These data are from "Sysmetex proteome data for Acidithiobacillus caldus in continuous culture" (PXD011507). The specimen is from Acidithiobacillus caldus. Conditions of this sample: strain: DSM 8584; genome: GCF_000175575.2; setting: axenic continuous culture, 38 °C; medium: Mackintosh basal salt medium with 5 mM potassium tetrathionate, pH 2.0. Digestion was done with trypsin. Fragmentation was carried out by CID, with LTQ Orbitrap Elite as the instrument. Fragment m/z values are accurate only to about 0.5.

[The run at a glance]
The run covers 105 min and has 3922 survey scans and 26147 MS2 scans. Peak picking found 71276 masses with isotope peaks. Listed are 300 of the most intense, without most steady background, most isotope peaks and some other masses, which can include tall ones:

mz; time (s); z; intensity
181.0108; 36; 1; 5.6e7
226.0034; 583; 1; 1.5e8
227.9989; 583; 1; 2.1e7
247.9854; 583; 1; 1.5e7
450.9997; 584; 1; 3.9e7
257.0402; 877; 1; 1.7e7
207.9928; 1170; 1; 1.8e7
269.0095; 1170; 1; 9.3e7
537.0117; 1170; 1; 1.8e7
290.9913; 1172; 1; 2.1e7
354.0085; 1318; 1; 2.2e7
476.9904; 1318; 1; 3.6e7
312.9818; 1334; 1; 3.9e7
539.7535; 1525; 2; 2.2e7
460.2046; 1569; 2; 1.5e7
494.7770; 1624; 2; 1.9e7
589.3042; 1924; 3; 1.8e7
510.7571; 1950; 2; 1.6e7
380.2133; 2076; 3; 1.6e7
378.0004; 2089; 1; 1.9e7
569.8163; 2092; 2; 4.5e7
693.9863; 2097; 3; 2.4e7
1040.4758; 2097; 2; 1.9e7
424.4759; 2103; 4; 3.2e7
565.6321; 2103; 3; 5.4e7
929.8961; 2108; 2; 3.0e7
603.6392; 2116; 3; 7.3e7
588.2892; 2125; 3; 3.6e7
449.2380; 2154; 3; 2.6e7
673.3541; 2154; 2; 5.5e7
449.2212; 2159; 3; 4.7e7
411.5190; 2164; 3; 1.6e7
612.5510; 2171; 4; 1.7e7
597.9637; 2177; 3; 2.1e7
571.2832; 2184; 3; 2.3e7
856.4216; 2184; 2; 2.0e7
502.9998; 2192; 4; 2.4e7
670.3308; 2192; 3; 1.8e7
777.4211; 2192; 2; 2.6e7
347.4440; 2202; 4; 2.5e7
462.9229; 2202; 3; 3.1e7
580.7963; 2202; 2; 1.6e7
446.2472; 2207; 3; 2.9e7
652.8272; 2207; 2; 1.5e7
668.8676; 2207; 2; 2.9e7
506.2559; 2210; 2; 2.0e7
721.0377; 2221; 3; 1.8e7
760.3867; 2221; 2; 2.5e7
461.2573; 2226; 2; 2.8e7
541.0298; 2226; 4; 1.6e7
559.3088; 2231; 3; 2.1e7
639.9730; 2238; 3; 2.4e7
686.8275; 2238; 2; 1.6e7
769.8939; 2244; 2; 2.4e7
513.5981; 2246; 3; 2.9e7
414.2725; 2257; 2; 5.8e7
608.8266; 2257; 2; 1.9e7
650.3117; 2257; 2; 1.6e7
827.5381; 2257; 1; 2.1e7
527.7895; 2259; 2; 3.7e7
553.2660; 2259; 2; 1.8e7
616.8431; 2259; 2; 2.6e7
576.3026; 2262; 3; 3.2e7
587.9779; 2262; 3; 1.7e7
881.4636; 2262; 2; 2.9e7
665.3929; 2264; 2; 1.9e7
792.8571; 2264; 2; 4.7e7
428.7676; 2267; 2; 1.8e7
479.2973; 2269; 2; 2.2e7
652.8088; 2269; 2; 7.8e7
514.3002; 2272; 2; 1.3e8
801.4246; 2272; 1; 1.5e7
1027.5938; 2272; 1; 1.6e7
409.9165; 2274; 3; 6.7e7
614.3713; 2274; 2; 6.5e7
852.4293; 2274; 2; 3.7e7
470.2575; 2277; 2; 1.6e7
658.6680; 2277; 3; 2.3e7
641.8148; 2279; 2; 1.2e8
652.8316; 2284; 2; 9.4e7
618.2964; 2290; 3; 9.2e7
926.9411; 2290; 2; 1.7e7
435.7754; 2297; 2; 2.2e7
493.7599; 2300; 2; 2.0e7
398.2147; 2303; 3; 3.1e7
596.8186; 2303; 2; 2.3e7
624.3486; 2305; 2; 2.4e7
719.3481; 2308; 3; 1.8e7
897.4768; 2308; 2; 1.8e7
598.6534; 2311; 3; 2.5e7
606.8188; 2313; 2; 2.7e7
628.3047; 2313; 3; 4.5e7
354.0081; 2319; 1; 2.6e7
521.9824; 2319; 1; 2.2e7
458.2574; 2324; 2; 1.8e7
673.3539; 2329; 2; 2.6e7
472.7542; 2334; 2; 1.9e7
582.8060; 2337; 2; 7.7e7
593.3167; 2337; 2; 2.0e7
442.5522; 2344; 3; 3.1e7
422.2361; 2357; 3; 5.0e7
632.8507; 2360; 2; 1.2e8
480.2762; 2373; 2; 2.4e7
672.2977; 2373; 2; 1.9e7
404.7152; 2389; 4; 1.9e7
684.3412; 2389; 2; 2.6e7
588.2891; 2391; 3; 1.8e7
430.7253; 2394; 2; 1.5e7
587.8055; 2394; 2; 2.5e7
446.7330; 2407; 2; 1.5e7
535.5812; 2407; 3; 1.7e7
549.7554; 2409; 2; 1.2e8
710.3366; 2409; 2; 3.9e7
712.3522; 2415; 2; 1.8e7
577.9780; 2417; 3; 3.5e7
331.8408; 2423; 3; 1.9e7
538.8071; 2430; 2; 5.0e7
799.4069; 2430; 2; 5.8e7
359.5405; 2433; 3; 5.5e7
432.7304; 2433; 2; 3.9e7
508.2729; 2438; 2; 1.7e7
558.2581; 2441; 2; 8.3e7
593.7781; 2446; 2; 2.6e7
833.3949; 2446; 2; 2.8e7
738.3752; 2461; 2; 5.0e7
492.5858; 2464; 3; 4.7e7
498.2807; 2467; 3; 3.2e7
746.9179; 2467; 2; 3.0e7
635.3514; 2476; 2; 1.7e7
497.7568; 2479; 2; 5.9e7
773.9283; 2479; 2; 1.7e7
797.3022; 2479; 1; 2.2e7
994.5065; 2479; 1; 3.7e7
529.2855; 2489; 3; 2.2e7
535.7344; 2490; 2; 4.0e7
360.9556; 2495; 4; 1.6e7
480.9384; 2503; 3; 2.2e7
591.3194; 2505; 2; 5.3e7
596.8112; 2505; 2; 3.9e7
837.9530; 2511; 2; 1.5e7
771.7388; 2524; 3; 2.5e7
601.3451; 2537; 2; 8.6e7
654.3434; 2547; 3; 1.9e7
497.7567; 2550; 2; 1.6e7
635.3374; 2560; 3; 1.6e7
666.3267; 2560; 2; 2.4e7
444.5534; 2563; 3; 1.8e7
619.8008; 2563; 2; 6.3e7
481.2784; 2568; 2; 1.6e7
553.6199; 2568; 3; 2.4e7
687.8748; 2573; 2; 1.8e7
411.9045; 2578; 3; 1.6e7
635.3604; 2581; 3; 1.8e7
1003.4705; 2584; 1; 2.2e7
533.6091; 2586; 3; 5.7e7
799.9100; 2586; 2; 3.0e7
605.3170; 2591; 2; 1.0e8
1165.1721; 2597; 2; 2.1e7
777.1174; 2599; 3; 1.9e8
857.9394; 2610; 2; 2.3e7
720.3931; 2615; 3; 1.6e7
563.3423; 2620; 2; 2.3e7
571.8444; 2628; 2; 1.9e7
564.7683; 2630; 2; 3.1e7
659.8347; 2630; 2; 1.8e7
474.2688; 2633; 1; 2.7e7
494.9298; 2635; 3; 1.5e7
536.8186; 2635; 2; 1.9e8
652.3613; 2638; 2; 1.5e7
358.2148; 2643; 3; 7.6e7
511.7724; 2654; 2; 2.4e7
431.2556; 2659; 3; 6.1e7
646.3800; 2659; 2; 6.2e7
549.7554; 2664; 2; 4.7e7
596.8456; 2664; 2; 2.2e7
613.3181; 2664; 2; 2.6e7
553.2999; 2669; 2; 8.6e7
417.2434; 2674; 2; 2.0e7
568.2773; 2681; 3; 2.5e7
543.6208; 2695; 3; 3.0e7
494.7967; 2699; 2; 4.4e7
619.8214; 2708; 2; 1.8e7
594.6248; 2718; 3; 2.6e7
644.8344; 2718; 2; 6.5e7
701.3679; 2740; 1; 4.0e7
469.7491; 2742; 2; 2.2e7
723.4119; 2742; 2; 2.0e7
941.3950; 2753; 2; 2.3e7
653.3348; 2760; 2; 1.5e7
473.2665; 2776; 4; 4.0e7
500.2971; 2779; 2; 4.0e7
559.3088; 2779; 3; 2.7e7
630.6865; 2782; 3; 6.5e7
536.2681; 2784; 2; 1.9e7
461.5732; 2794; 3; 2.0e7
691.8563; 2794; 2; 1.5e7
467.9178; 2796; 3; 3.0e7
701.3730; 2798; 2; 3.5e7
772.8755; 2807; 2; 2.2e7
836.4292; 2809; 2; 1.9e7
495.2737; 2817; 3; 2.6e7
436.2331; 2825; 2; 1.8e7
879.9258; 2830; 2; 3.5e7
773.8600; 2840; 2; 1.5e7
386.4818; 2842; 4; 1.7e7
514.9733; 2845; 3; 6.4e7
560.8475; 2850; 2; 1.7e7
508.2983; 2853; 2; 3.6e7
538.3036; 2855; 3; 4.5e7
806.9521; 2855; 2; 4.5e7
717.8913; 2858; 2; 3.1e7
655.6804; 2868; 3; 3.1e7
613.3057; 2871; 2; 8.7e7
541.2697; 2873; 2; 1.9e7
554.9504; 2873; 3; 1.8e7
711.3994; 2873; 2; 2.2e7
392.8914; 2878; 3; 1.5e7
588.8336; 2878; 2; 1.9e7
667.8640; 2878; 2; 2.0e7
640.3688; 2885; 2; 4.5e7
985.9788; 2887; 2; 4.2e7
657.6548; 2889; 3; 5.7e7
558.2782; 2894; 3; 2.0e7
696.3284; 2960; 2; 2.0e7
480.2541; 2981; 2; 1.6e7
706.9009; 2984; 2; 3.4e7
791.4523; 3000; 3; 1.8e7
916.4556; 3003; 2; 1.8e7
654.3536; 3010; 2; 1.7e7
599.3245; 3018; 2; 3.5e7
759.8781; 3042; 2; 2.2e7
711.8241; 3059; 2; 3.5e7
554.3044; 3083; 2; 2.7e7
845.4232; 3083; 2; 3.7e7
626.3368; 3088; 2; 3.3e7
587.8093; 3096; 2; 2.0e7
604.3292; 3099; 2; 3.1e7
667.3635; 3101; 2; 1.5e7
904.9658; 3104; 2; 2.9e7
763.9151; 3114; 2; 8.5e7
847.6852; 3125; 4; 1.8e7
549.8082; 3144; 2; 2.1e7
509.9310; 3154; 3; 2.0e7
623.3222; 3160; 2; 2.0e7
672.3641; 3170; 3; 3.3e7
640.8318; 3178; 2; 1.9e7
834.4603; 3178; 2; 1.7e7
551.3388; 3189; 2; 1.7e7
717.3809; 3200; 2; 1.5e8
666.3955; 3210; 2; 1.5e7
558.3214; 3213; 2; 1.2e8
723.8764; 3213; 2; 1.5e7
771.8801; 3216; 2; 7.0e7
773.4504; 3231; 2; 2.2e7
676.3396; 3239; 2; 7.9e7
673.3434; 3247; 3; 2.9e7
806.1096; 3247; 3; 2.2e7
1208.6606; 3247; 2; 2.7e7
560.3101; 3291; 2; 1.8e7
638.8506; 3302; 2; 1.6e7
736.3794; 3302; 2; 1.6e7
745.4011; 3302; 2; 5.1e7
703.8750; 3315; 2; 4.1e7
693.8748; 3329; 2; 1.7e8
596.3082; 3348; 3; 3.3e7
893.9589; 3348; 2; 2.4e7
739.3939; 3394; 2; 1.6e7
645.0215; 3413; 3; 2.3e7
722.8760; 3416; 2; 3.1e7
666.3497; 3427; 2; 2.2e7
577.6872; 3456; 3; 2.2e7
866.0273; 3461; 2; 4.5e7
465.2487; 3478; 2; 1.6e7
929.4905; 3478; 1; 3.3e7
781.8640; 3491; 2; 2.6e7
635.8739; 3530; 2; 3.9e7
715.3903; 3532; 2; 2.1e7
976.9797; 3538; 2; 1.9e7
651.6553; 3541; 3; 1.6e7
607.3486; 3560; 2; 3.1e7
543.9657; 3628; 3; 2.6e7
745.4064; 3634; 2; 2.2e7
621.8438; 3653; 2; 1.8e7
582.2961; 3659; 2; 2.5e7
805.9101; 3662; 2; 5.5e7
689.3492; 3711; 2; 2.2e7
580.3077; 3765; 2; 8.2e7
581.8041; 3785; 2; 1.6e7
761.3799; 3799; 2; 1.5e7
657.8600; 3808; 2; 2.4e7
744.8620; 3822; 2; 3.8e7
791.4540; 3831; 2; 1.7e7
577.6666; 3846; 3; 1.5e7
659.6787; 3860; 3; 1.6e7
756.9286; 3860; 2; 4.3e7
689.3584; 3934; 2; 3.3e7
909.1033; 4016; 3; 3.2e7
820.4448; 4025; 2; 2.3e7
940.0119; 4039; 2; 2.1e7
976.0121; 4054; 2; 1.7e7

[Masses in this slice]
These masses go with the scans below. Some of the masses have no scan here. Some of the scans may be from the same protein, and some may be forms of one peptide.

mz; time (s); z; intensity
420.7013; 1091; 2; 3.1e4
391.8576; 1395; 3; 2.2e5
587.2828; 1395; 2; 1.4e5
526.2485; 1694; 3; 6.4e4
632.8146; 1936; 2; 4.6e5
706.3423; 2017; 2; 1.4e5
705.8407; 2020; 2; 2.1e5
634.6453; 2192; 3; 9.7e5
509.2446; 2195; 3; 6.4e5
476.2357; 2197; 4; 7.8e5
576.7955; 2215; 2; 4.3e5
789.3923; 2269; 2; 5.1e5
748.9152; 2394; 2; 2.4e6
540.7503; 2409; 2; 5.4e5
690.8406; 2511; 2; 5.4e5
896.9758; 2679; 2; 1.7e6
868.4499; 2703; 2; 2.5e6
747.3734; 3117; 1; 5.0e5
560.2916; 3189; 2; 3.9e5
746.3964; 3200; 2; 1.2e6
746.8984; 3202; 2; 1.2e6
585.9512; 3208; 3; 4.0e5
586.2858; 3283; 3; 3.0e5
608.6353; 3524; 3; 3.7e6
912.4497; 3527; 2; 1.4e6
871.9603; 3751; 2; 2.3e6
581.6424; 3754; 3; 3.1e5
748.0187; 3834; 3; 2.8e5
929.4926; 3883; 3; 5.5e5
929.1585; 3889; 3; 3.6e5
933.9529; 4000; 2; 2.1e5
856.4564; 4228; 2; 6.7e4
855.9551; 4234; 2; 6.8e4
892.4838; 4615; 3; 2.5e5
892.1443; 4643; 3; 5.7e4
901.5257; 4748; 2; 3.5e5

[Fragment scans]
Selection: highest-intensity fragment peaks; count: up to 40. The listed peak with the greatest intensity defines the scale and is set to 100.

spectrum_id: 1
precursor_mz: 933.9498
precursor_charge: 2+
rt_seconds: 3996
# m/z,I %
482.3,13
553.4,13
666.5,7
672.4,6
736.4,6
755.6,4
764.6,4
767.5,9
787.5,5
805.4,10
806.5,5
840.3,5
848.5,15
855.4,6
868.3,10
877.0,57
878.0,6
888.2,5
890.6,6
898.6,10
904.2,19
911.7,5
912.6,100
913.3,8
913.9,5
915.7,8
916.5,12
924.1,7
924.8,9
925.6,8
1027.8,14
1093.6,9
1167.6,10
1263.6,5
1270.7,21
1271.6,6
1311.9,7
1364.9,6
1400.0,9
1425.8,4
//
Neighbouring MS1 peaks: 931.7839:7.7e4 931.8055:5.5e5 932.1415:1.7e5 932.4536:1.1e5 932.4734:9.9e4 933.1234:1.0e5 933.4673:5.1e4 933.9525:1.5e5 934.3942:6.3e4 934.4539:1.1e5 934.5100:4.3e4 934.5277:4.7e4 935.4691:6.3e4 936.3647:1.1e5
First choice: [Carbamyl]-AGPAQEGWEMTLAHLGR
Est. probability: 85%
Explained peaks:
y4	482.3
y5	553.4
y6	666.5
y13^2	764.6
y7	767.5
b8	840.3
y15^2	848.5
y16^2	877.0
y8	898.6
p-18^2	924.8
y11	1270.7
y11 iso1	1271.6

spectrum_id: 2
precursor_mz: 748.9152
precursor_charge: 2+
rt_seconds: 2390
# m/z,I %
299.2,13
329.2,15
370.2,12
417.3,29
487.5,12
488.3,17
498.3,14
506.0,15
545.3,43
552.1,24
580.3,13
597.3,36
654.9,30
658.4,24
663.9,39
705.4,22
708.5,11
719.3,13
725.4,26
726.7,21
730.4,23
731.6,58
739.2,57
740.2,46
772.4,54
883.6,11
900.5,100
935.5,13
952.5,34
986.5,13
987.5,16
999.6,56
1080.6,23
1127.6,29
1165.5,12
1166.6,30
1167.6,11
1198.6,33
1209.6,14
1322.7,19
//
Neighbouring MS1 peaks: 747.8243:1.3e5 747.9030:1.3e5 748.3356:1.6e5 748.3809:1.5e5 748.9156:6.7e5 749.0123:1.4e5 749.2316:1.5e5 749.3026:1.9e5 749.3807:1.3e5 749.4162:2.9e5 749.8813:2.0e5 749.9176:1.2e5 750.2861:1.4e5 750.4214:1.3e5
First choice: VAQAQVQNLQELR
Est. probability: 99%
Explained peaks:
b3	299.2
b4	370.2
y3	417.3
b5	498.3
y4	545.3
b6-17	580.3
b6	597.3
y11-18^2	654.9
y5	658.4
y11^2	663.9
b7	725.4
y6	772.4
y7	900.5
b9-17	935.5
b9	952.5
y8	999.6
b10	1080.6
y9	1127.6
y10	1198.6
b11	1209.6
b12	1322.7

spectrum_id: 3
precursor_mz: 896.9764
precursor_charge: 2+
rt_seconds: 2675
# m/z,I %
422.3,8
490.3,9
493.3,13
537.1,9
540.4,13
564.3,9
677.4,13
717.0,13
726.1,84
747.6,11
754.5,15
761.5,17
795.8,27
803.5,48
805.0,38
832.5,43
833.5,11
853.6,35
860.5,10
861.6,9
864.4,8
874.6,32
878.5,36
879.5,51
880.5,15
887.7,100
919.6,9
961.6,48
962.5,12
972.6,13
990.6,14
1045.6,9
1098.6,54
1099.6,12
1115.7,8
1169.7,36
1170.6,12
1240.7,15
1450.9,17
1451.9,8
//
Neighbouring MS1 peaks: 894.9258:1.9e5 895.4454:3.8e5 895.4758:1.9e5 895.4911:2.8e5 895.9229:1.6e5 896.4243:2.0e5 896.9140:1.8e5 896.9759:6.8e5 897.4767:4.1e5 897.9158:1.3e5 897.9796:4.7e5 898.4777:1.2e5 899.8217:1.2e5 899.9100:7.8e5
First choice: ALSAPLAAHSAPMAESIR
Est. probability: 99%
Explained peaks:
b5-18	422.3
y13^2 or b8-18	677.4
y14-18^2	717.0
y14^2	726.1
y15^2	761.5
y7	803.5
y16^2	805.0
b9	832.5
b9 iso1	833.5
y8	874.6
p-18^2	887.7
b10	919.6
y9	961.6
y9 iso1	962.5
b11-18	972.6
b11	990.6
y10	1098.6
y10 iso1	1099.6
y11	1169.7
y11 iso1	1170.6
y12	1240.7
y14	1450.9
y14 iso1	1451.9

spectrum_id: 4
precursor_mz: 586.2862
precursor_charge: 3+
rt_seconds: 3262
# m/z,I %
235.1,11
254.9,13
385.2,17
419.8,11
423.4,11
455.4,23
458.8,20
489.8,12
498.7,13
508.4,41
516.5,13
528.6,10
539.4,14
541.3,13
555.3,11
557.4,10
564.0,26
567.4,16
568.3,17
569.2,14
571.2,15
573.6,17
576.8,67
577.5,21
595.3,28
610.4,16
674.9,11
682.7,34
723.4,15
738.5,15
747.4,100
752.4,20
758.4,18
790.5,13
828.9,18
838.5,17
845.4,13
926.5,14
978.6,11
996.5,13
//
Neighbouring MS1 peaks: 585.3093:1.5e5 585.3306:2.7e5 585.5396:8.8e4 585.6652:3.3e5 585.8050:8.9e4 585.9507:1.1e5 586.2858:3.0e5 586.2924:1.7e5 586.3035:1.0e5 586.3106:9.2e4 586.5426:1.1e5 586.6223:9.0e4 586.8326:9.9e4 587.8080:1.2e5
First choice: VYEYTDFDGAIGHLR isolated at M+1
Est. probability: 99%
Explained peaks:
a2	235.1
y8^2	419.8
y13^3	498.7
b8-18^2	508.4
b4	555.3
y5	595.3
y12^2	682.7
y7	723.4
y13^2	747.4
y14^2	828.9
y8	838.5

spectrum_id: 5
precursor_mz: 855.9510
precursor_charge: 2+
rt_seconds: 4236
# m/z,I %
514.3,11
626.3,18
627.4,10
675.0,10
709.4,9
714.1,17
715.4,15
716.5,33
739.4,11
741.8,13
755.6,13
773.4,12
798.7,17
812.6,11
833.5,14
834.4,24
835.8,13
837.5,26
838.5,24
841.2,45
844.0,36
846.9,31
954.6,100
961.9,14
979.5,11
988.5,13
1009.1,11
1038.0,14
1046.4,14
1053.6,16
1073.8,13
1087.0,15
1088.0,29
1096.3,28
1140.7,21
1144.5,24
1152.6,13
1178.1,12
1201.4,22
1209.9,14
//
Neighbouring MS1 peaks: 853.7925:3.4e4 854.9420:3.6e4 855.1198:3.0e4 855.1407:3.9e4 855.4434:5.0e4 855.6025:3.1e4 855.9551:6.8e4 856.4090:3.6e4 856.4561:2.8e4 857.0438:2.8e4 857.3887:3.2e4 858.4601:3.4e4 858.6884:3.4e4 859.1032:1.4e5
First choice: DINDLSVPHWVIFR
Est. probability: 90%
Explained peaks:
b7-18	739.4
y13^2	798.7
b8-17	837.5
p-18^2	846.9
y7	954.6
y8	1053.6
y9	1140.7

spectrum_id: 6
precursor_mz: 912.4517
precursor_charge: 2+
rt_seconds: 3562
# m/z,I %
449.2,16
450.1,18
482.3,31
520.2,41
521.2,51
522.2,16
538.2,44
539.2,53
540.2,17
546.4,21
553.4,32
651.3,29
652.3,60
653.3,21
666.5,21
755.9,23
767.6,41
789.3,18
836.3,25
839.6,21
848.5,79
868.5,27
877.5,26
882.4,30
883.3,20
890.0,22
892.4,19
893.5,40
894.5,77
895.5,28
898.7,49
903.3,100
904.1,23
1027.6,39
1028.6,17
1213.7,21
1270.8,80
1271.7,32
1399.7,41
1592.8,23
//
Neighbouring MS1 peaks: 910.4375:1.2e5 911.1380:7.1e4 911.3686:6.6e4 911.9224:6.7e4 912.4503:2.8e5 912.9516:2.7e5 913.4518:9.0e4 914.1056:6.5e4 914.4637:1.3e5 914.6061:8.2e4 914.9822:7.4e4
Relative to scan 1, this peptide measures about 43.00 Da lighter. Shared peaks include scan 1's y4, y5, y6, y7, y8, y11 and y15^2.
First choice: AGPAQEGWEMTLAHLGR
Est. probability: 99%
Explained peaks:
y8^2	450.1
y4	482.3
y5	553.4
y6	666.5
y7	767.6
y15-18^2	839.6
y15^2	848.5
y8	898.7
p-18^2	903.3
y9	1027.6
y9 iso1	1028.6
y10	1213.7
y11	1270.8
y12	1399.7
b15	1592.8

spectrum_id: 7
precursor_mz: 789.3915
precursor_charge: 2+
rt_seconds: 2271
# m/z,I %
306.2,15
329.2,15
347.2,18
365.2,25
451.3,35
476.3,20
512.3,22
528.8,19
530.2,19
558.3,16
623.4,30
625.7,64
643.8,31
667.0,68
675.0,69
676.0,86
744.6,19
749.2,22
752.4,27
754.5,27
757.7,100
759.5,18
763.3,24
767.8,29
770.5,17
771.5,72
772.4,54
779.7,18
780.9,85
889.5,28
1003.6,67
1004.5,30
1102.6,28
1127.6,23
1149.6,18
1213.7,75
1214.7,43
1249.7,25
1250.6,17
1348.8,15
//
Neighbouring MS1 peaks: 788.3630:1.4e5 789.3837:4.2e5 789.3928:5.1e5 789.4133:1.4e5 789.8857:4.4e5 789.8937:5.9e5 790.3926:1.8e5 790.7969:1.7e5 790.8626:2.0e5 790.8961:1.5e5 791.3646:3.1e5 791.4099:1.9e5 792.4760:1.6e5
First choice: TQVFVNHEGDLYR
Est. probability: 99%
Explained peaks:
b3	329.2
y3	451.3
b4	476.3
b5-17	558.3
y5	623.4
y10^2	625.7
y11^2	675.0
y6	752.4
y7	889.5
y8	1003.6
y8 iso1	1004.5
y9	1102.6
b10	1127.6
y10	1249.7
y10 iso1	1250.6
y11	1348.8

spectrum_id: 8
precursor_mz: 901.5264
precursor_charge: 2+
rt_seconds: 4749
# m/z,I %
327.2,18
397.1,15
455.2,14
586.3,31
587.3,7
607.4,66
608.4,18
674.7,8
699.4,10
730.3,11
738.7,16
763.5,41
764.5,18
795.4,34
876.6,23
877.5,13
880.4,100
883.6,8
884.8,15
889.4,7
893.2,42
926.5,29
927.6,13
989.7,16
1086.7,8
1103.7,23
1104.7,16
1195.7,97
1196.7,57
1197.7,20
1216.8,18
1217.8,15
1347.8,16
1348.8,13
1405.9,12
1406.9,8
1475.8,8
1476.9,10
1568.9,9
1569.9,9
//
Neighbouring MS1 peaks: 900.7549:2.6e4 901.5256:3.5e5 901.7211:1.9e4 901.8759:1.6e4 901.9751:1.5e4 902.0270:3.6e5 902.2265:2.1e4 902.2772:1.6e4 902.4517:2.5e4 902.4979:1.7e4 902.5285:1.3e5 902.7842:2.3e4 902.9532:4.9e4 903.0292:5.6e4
First choice: [Carbamyl]-GIIQMLNLLRPIYSK
Est. probability: 90%
Explained peaks:
b3	327.2
y3	397.1
b4	455.2
b5	586.3
b5 iso1	587.3
y5	607.4
y5 iso1	608.4
y11^2	674.7
b6	699.4
y12^2	738.7
y6	763.5
y6 iso1	764.5
b7-18 or y13^2	795.4
y7	876.6
y7 iso1	877.5
b8	926.5
b8 iso1	927.6
y8	989.7
y9-17	1086.7
y9	1103.7
y9 iso1	1104.7
b10	1195.7
b10 iso1	1196.7
y10	1216.8
y10 iso1	1217.8
y11	1347.8
y11 iso1	1348.8
b12	1405.9
b12 iso1	1406.9
y12	1475.8
b13	1568.9
b13 iso1	1569.9

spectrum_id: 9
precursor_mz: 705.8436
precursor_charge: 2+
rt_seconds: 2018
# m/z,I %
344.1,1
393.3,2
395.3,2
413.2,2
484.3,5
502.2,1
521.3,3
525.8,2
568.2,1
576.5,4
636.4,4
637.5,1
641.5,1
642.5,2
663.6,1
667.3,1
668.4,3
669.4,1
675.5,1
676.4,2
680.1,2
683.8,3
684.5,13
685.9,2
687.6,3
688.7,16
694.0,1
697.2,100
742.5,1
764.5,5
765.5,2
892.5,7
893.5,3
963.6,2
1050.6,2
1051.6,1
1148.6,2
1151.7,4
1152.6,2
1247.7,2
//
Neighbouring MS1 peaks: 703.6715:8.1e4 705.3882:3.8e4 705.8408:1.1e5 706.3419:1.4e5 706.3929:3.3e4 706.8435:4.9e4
First choice: QMTSAQQDQFVK
Est. probability: 99%
Explained peaks:
y3	393.3
y4	521.3
y9^2	525.8
y10^2	576.5
y5	636.4
y5 iso1	637.5
p-18^2	697.2
y6	764.5
y6 iso1	765.5
y7	892.5
y7 iso1	893.5
y8	963.6
y9	1050.6
y9 iso1	1051.6
y10	1151.7
y10 iso1	1152.6
b11-17	1247.7

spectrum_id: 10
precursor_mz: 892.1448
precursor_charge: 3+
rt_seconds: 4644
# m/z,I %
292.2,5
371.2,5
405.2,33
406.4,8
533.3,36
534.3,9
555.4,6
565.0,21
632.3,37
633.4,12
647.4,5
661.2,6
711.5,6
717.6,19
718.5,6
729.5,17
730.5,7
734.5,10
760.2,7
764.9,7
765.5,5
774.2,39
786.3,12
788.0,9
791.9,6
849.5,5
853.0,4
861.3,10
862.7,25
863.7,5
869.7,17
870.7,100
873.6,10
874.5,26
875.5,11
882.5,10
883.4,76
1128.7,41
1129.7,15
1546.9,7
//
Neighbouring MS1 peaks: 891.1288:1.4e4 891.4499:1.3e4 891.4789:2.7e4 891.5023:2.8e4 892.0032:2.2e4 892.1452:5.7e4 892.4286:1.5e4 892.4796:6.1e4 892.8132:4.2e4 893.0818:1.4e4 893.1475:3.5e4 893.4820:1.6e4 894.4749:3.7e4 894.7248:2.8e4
First choice: ERLPDYAQSIFILPPSLSTLEER
Est. probability: 90%
Explained peaks:
a3	371.2
y10^2	565.0
y5	647.4
b11^2	661.2
b12^2	717.6
y6	734.5
b13-18^2	764.9
b13^2	774.2
y22^3	849.5
b15^2	870.7
y10	1128.7
y10 iso1	1129.7
b13	1546.9

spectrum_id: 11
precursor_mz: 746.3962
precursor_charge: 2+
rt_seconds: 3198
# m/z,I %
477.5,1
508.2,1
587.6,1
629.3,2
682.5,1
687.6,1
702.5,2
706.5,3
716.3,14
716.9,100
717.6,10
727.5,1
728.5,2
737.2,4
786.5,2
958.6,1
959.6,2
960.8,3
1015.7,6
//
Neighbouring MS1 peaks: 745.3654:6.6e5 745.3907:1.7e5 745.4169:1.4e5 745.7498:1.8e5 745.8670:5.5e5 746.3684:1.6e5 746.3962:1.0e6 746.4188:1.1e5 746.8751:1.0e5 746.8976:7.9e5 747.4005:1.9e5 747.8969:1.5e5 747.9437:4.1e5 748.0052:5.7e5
First choice: SFIEPLVGTATGGSR
Est. probability: 90%
Explained peaks:
y8	706.5

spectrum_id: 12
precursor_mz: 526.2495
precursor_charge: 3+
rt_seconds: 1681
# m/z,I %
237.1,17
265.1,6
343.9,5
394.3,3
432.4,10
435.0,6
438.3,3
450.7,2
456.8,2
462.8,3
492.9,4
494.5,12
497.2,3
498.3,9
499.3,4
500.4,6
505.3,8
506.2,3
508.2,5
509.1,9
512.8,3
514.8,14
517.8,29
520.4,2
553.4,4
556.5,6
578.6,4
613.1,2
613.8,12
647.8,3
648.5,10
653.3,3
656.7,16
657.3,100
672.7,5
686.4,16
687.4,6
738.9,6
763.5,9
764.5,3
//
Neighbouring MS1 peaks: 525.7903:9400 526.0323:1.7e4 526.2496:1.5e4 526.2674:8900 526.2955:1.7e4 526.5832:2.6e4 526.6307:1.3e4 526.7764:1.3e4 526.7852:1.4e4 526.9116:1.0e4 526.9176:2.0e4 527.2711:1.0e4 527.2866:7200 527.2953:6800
First choice: TYSNSLNHYHGQR
Est. probability: 90%
Explained peaks:
a2	237.1
b2	265.1
y4	497.2
y8^2	512.8
b5	553.4
y9^2	556.5
y10^2	613.8
y11^2	657.3

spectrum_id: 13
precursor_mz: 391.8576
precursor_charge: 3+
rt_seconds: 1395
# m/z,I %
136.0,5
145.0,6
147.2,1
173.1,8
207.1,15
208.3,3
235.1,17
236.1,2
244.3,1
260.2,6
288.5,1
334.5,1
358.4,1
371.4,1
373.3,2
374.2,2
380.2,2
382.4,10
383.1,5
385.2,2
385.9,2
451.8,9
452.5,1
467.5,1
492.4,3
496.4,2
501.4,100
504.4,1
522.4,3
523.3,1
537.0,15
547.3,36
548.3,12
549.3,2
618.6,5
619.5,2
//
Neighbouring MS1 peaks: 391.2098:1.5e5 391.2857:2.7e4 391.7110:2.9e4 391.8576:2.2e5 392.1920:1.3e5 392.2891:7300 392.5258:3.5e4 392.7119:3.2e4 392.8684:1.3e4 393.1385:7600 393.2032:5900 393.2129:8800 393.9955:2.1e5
First choice: TAVDYQDHPK
Est. probability: 99%
Explained peaks:
immonium Y	136.0
a2	145.0
b2	173.1
y7^2	451.8
y4	496.4
y8^2	501.4
y9^2	537.0

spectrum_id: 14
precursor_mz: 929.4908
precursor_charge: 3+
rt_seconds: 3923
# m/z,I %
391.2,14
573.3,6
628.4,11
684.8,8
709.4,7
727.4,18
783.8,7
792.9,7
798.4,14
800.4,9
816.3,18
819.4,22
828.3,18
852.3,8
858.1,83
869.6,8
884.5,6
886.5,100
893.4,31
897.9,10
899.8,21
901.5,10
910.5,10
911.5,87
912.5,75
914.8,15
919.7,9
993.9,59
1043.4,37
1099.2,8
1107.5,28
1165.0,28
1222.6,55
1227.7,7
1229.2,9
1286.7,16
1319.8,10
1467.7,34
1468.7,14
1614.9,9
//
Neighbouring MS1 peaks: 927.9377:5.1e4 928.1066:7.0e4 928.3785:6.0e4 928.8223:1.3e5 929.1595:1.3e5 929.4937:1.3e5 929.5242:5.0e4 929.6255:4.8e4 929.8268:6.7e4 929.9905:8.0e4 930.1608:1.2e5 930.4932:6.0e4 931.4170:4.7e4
First choice: TLKDDQVMAEAQTTVASVLQ[Deamidated]RPEVR
Est. probability: 45%
Runners-up: TLKDDQVMAEAQ[Deamidated]TTVASVLQRPEVR [35%]
The fragments leave the site open.
Explained peaks (best match):
b5	573.3
y14-18^2	783.8
y14^2	792.9
b7	800.4
b15^2	816.3
y15-18^2	819.4
y15^2	828.3
b16^2 or y23-18^3	852.3
y23^3	858.1
b17-18^2	886.5
y16^2	893.4
y17-18^2	919.7
y18^2	993.9
y19^2	1043.4
y20^2	1107.5
y21^2	1165.0
y22^2	1222.6
y23^2	1286.7

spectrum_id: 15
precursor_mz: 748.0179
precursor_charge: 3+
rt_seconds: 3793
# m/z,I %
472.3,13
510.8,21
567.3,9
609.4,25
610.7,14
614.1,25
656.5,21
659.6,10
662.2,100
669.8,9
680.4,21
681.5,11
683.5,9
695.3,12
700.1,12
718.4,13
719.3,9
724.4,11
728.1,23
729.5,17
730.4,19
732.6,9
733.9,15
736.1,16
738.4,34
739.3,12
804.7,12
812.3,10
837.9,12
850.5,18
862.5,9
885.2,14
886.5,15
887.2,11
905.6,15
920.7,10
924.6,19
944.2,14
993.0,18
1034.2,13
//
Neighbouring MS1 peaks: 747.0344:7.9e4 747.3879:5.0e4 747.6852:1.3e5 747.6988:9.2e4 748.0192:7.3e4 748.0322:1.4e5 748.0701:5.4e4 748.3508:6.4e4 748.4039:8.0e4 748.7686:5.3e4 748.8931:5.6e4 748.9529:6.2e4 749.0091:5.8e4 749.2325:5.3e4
First choice: HHEHHEHHHHEQVGWLR
Est. probability: 25%
Explained peaks:
y11^2	718.4
b14^2	885.2

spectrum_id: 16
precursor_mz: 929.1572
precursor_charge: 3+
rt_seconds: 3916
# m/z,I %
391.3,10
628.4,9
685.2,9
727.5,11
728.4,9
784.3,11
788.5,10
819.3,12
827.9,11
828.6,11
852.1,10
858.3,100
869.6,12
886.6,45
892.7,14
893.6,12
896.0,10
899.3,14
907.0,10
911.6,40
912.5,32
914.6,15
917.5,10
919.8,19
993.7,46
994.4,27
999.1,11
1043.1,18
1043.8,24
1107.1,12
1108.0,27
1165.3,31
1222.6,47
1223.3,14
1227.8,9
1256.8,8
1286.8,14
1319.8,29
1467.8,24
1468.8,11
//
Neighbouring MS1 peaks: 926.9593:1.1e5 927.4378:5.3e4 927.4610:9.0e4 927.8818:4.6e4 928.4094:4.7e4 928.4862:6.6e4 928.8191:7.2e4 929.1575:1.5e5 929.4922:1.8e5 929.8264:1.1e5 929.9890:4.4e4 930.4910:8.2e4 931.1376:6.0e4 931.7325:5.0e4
First choice: TLKDDQVMAEAQTTVASVLQRPEVR
Est. probability: 90%
Explained peaks:
y6	784.3
y15^2	827.9
b16^2	852.1
y23^3	858.3
b17-18^2	886.6
y16^2	892.7
y18^2	993.7
y19^2	1043.1
y20^2	1107.1
y22^2	1222.6
b23^2	1256.8

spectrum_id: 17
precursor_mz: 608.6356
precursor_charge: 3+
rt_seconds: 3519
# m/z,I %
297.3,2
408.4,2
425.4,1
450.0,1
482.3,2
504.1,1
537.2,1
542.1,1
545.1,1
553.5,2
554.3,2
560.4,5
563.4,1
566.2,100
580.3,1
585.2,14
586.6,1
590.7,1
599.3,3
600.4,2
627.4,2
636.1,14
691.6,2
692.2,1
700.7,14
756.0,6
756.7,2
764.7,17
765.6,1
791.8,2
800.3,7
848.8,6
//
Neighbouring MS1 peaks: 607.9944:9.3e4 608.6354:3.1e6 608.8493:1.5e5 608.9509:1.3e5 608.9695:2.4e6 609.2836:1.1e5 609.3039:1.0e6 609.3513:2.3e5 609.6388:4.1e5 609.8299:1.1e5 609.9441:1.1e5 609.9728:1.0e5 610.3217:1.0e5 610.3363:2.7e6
Compared with scan 1, this peptide measures about 43.00 Da lighter. The peaks in common include scan 1's y4, y13^2 and y15^2.
First choice: AGPAQEGWEMTLAHLGR
Est. probability: 99%
Explained peaks:
b4	297.3
y4	482.3
b6	554.3
y15^3	566.2
y16^3	585.2
y11^2	636.1
y12^2	700.7
y13^2	764.7
y14^2	800.3
y15^2	848.8

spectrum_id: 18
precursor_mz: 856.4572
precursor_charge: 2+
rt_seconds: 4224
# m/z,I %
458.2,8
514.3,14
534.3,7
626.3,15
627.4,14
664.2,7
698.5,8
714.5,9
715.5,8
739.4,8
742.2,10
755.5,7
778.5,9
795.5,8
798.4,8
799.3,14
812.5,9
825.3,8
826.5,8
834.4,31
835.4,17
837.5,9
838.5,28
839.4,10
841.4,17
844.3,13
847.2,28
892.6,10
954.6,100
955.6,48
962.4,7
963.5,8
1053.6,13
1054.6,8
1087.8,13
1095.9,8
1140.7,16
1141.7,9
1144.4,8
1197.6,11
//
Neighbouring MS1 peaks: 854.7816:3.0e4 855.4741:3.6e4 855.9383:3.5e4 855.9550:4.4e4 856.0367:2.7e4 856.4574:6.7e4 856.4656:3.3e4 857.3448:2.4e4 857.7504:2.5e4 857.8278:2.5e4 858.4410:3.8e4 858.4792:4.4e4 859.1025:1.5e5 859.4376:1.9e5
First choice: DINDLSVPHWVIFR isolated at M+1
Est. probability: 99%
Explained peaks:
b4	458.2
y4	534.3
b7-18	739.4
y12^2	742.2
y13^2	798.4
b8-17	837.5
p-18^2	847.2
y7	954.6
y7 iso1	955.6
y8	1053.6
y8 iso1	1054.6
y9	1140.7
y9 iso1	1141.7

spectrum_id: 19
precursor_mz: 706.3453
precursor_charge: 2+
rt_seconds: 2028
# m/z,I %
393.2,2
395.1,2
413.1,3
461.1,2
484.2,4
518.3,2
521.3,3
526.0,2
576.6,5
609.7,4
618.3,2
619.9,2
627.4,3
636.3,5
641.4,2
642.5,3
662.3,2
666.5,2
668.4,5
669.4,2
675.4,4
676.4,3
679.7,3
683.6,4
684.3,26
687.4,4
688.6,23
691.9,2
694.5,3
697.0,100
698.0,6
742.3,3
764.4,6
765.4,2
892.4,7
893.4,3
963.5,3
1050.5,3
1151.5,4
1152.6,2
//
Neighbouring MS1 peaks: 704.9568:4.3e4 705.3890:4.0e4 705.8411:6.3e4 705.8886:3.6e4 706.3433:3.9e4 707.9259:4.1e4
First choice: QMTSAQQDQFVK isolated at M+1
Est. probability: 99%
Explained peaks:
y3	393.2
y4	521.3
y5-18	618.3
y5	636.3
p-18^2	697.0
y6	764.4
y6 iso1	765.4
y7	892.4
y7 iso1	893.4
y8	963.5
y9	1050.5
y10	1151.5
y10 iso1	1152.6

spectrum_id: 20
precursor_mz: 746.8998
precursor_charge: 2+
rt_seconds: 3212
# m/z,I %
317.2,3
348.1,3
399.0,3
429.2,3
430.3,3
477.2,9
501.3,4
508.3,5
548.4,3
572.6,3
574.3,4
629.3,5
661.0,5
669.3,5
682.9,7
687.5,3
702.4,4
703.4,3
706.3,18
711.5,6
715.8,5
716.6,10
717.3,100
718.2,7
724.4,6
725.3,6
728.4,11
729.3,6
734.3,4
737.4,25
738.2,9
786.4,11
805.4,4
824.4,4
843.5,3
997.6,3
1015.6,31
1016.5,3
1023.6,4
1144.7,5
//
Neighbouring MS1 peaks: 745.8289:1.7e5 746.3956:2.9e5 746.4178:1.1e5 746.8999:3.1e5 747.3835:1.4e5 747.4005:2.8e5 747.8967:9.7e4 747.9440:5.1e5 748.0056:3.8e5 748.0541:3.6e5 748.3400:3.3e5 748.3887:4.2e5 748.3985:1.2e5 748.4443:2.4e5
First choice: SFIEPLVGTATGGSR isolated at M+1
Est. probability: 99%
Explained peaks:
b3	348.1
y5 or b4	477.2
y11^2	508.3
y6	548.4
b5	574.3
y13^2	629.3
b6-18	669.3
b6	687.5
y8	706.3
p-18^2	737.4
b7	786.4
y9	805.4
b8	843.5
y11	1015.6
y11 iso1	1016.5
y12	1144.7

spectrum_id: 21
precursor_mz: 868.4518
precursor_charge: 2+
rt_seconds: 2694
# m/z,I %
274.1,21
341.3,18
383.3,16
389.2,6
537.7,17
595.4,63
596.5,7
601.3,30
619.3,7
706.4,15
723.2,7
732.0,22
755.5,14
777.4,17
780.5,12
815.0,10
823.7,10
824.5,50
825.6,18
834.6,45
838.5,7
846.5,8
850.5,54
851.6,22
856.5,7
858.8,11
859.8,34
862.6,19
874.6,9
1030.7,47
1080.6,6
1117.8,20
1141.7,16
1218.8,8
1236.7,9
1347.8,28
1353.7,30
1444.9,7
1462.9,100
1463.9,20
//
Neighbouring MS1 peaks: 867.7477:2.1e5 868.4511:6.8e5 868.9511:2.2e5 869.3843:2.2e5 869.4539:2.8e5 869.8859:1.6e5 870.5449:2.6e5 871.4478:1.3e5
First choice: LLRPDGPLPASTEDPSA
Est. probability: 99%
Explained peaks:
y3	274.1
b3	383.3
y4	389.2
b5	595.4
b5 iso1	596.5
y6	619.3
y7	706.4
b14-18^2	723.2
b14^2	732.0
y15^2	755.5
y8	777.4
b15^2	780.5
a8	834.6
y9-18	856.5
p-18^2	859.8
b8	862.6
y9	874.6
b10	1030.7
b11	1117.8
y12	1141.7
b12	1218.8
b13	1347.8
y14	1353.7
b14-18	1444.9
b14	1462.9
b14 iso1	1463.9

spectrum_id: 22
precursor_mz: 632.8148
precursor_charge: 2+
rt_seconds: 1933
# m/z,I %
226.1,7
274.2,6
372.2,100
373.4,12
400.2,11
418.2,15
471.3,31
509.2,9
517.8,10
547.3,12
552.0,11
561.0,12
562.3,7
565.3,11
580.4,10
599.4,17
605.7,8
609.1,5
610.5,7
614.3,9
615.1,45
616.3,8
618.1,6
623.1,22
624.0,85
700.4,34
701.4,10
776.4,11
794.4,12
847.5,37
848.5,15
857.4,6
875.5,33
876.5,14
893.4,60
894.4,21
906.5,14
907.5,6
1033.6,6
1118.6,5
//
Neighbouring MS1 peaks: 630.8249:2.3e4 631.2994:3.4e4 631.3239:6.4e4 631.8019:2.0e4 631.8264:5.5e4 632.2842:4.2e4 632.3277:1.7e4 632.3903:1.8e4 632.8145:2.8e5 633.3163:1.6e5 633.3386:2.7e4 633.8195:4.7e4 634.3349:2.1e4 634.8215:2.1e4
First choice: SGSGEFTQVPQK
Est. probability: 99%
Explained peaks:
y3	372.2
y3 iso1	373.4
b5-18	400.2
b5	418.2
y4	471.3
b6-18	547.3
y10-18^2	552.0
y10^2	561.0
b6	565.3
y11-18^2	580.4
y5	599.4
p-18^2	624.0
y6	700.4
y6 iso1	701.4
b8-18	776.4
b8	794.4
y7	847.5
y7 iso1	848.5
b9-18	875.5
b9-18 iso1	876.5
b9	893.4
b9 iso1	894.4
y9	1033.6
b11	1118.6

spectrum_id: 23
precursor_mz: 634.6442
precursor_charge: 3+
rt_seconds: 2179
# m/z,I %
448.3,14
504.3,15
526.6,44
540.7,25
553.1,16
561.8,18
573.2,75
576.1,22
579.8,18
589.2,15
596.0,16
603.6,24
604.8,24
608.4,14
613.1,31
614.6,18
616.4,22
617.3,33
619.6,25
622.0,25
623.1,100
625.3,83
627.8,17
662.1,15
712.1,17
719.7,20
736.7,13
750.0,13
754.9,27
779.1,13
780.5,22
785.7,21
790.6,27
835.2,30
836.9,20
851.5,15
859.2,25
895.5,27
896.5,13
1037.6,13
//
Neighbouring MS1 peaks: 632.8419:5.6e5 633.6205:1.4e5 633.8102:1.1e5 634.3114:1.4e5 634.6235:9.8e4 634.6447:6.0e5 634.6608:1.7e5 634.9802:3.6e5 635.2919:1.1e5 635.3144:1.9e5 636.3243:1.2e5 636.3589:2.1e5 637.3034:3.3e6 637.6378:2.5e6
First choice: APRPGEQDGVDYHFVSK
Est. probability: 99%
Explained peaks:
y7^2	448.3
b10^2	504.3
y9^2	526.6
b11^2	561.8
b6	608.4
y5	617.3
b13^2	712.1
y6	780.5
b14^2	785.7
b15^2	835.2
b8	851.5
y7	895.5
y7 iso1	896.5

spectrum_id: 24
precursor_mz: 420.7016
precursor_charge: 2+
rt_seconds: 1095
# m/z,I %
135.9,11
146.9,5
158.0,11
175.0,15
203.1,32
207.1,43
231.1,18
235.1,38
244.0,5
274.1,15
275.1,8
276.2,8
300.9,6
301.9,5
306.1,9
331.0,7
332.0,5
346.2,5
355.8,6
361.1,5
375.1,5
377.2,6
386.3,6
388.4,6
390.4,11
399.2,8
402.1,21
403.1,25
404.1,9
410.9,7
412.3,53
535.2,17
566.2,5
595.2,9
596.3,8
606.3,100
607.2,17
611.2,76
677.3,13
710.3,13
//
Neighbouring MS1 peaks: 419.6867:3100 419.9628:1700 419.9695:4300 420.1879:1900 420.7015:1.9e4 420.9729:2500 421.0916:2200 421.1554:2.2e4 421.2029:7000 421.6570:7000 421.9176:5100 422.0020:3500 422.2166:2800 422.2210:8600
First choice: YAAMEQK
Est. probability: 99%
Explained peaks:
a2	207.1
b2	235.1
y2	275.1
b3	306.1
y3-18	386.3
y3	404.1
y4	535.2
b5	566.2
y5	606.3
y5 iso1	607.2
y6	677.3

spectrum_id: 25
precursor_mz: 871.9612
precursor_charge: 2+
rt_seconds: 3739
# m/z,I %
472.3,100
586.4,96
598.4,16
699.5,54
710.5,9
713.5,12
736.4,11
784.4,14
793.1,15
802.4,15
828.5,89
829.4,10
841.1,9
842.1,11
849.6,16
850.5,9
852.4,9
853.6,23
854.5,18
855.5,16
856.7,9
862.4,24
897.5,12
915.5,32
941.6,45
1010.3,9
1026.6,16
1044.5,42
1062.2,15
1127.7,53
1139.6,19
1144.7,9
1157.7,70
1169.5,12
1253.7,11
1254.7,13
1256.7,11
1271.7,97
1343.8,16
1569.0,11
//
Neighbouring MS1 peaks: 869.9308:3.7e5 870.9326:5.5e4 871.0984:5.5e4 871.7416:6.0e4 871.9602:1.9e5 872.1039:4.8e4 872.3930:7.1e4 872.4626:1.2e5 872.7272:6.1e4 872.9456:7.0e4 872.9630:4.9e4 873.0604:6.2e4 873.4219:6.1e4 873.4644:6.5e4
First choice: SAIQSEWLELNPSLR
Est. probability: 99%
Explained peaks:
y4	472.3
y5	586.4
b6-18	598.4
y6	699.5
y12^2	736.4
b7-18	784.4
y13^2	793.1
b7	802.4
y7	828.5
y7 iso1	829.4
b8-18	897.5
b8	915.5
y8	941.6
b9-18	1026.6
b9	1044.5
y9	1127.7
b10-18	1139.6
b10	1157.7
b11-18	1253.7
b11-17	1254.7
y10	1256.7
b11	1271.7
y11	1343.8
b14	1569.0

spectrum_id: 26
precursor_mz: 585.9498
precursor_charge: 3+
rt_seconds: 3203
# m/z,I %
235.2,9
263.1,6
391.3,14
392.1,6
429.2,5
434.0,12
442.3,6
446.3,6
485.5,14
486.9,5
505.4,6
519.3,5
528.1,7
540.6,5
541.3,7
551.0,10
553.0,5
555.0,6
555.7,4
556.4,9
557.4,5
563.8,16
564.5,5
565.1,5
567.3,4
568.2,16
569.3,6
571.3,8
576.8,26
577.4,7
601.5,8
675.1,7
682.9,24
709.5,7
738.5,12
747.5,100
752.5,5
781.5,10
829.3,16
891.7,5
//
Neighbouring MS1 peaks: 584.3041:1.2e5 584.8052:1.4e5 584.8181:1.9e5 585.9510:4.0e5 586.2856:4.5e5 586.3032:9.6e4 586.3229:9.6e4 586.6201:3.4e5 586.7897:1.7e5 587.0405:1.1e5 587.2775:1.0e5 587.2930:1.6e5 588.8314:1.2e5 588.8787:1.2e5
First choice: VYEYTDFDGAIGHLR
Est. probability: 90%
Explained peaks:
a2	235.2
b2	263.1
y10^2	551.0
y5-18	577.4
y11^2	601.5
y12^2	682.9
y13-18^2	738.5
y13^2	747.5
y14^2	829.3

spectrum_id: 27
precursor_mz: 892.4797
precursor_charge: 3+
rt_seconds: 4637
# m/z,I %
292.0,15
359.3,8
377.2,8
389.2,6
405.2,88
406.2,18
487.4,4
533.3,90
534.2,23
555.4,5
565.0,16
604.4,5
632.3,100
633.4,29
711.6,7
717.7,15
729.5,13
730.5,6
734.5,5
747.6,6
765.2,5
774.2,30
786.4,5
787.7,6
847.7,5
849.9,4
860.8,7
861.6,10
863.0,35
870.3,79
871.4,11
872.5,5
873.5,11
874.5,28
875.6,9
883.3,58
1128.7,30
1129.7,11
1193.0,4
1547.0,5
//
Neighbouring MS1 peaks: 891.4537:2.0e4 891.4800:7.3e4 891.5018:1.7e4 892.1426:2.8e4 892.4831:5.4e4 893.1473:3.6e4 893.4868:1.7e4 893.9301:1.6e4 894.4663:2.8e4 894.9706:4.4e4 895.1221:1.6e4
First choice: ERLPDYAQSIFILPPSLSTLEER isolated at M+1
Est. probability: 85%
Explained peaks:
b8^2	487.4
y10^2	565.0
b12^2	717.7
y6	734.5
b6 or b13^2	774.2
y7	847.7
y10	1128.7
y10 iso1	1129.7
b13	1547.0

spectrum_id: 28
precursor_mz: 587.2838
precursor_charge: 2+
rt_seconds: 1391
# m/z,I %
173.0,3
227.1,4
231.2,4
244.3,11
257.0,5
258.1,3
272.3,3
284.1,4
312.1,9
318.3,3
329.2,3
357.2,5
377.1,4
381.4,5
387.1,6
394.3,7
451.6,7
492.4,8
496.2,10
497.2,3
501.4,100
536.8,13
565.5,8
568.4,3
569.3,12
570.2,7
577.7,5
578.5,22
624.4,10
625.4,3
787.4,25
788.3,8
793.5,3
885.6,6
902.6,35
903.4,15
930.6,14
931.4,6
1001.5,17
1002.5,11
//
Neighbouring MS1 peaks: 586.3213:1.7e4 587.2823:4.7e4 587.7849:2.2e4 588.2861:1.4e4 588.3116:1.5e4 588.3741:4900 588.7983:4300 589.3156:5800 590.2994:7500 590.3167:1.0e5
Same neutral mass as scan 13, in a different charge state and at about the same time. Shared peaks include that scan's b2, y4, y8^2 and y9^2.
First choice: TAVDYQDHPK
Est. probability: 99%
Explained peaks:
b2	173.0
y2-17	227.1
y2 or a3	244.3
b3	272.3
y3	381.4
b4	387.1
y6^2	394.3
y4	496.2
y4 iso1	497.2
y8^2	501.4
y9^2	536.8
p-18^2	578.5
y5	624.4
y5 iso1	625.4
y6	787.4
y6 iso1	788.3
b7	793.5
y7	902.6
y7 iso1	903.4
b8	930.6
b8 iso1	931.4
y8	1001.5
y8 iso1	1002.5

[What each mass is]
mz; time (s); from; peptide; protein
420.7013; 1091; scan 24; YAAMEQK; LysR family transcriptional regulator (A0A1E7YUL1)
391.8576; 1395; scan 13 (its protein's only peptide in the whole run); TAVDYQDHPK; High-potential iron-sulfur protein (A0A1E7YW55) (rests on one peptide)
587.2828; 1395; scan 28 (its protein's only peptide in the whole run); TAVDYQDHPK; High-potential iron-sulfur protein (A0A1E7YW55) (rests on one peptide)
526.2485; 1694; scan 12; TYSNSLNHYHGQR; Toluene tolerance protein (A0A1E7YUE0)
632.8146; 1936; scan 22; SGSGEFTQVPQK; DUF2782 domain-containing protein (A0A1E7YK07)
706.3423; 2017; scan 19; QMTSAQQDQFVK isolated at M+1; Toluene tolerance protein (A0A1E7YUE0)
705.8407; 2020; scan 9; QMTSAQQDQFVK; Toluene tolerance protein (A0A1E7YUE0)
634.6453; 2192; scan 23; APRPGEQDGVDYHFVSK; gmk
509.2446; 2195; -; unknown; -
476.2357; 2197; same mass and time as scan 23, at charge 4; APRPGEQDGVDYHFVSK; gmk
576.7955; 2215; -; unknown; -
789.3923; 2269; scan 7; TQVFVNHEGDLYR; Deoxyguanosinetriphosphate triphosphohydrolase-like protein (A0A1E7YJ76)
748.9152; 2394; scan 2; VAQAQVQNLQELR; Deoxyguanosinetriphosphate triphosphohydrolase-like protein (A0A1E7YJ76)
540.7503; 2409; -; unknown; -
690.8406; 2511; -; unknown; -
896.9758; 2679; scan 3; ALSAPLAAHSAPMAESIR; Deoxyguanosinetriphosphate triphosphohydrolase-like protein (A0A1E7YJ76)
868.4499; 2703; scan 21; LLRPDGPLPASTEDPSA; LysR family transcriptional regulator (A0A1E7YUL1)
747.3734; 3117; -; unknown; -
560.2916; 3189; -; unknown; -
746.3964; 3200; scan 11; SFIEPLVGTATGGSR; LysR family transcriptional regulator (A0A1E7YUL1)
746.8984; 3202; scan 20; SFIEPLVGTATGGSR isolated at M+1; LysR family transcriptional regulator (A0A1E7YUL1)
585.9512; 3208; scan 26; VYEYTDFDGAIGHLR; Carboxymethylenebutenolidase (Q0PL53)
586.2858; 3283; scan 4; VYEYTDFDGAIGHLR isolated at M+1; Carboxymethylenebutenolidase (Q0PL53)
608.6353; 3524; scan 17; AGPAQEGWEMTLAHLGR; Carboxymethylenebutenolidase (Q0PL53)
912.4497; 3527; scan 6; AGPAQEGWEMTLAHLGR; Carboxymethylenebutenolidase (Q0PL53)
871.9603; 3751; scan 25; SAIQSEWLELNPSLR; Carboxymethylenebutenolidase (Q0PL53)
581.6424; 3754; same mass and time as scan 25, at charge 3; SAIQSEWLELNPSLR; Carboxymethylenebutenolidase (Q0PL53)
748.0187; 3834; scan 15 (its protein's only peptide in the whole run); HHEHHEHHHHEQVGWLR (only a guess); Nodulin 21-related protein (A0A1E7YLV5), if the peptide is right (rests on one peptide)
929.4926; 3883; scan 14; TLKDDQVMAEAQTTVASVLQ[Deamidated]RPEVR (only a guess); Carboxymethylenebutenolidase (Q0PL53), if the peptide is right
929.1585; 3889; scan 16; TLKDDQVMAEAQTTVASVLQRPEVR; Carboxymethylenebutenolidase (Q0PL53)
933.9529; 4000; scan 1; [Carbamyl]-AGPAQEGWEMTLAHLGR; Carboxymethylenebutenolidase (Q0PL53)
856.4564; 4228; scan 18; DINDLSVPHWVIFR isolated at M+1; DUF2782 domain-containing protein (A0A1E7YK07)
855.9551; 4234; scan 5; DINDLSVPHWVIFR; DUF2782 domain-containing protein (A0A1E7YK07)
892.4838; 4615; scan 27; ERLPDYAQSIFILPPSLSTLEER isolated at M+1; gmk
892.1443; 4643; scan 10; ERLPDYAQSIFILPPSLSTLEER; gmk
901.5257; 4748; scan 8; [Carbamyl]-GIIQMLNLLRPIYSK; metK

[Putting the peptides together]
- Scans 1, 4, 6, 16, 17, 25 and 26: 4 peptides of Carboxymethylenebutenolidase (BAE27_15515, Q0PL53). These scans cover residues 2-16, 68-107 and 220-236 of its 242 residues. Scan 14 may belong here too.
- Scans 2, 3 and 7: 3 peptides of Deoxyguanosinetriphosphate triphosphohydrolase-like protein (BAE27_14580, A0A1E7YJ76). These scans cover residues 58-70 and 270-300 of its 391 residues.
- Scans 5, 18 and 22: 2 peptides of DUF2782 domain-containing protein (BAE27_13230, A0A1E7YK07). These scans cover residues 87-112 of its 113 residues.
- Scans 9, 12 and 19: 2 peptides of Toluene tolerance protein (BAE30_10235, A0A1E7YUE0). These scans cover residues 82-93 and 102-114 of its 200 residues.
- Scans 10, 23 and 27: 2 peptides of Guanylate kinase (gmk, A0A1E7YNH2). These scans cover residues 43-59 and 113-135 of its 209 residues.
- Scans 11, 20, 21 and 24: 3 peptides of LysR family transcriptional regulator (BAE30_09255, A0A1E7YUL1). These scans cover residues 65-79, 96-102 and 117-133 of its 133 residues.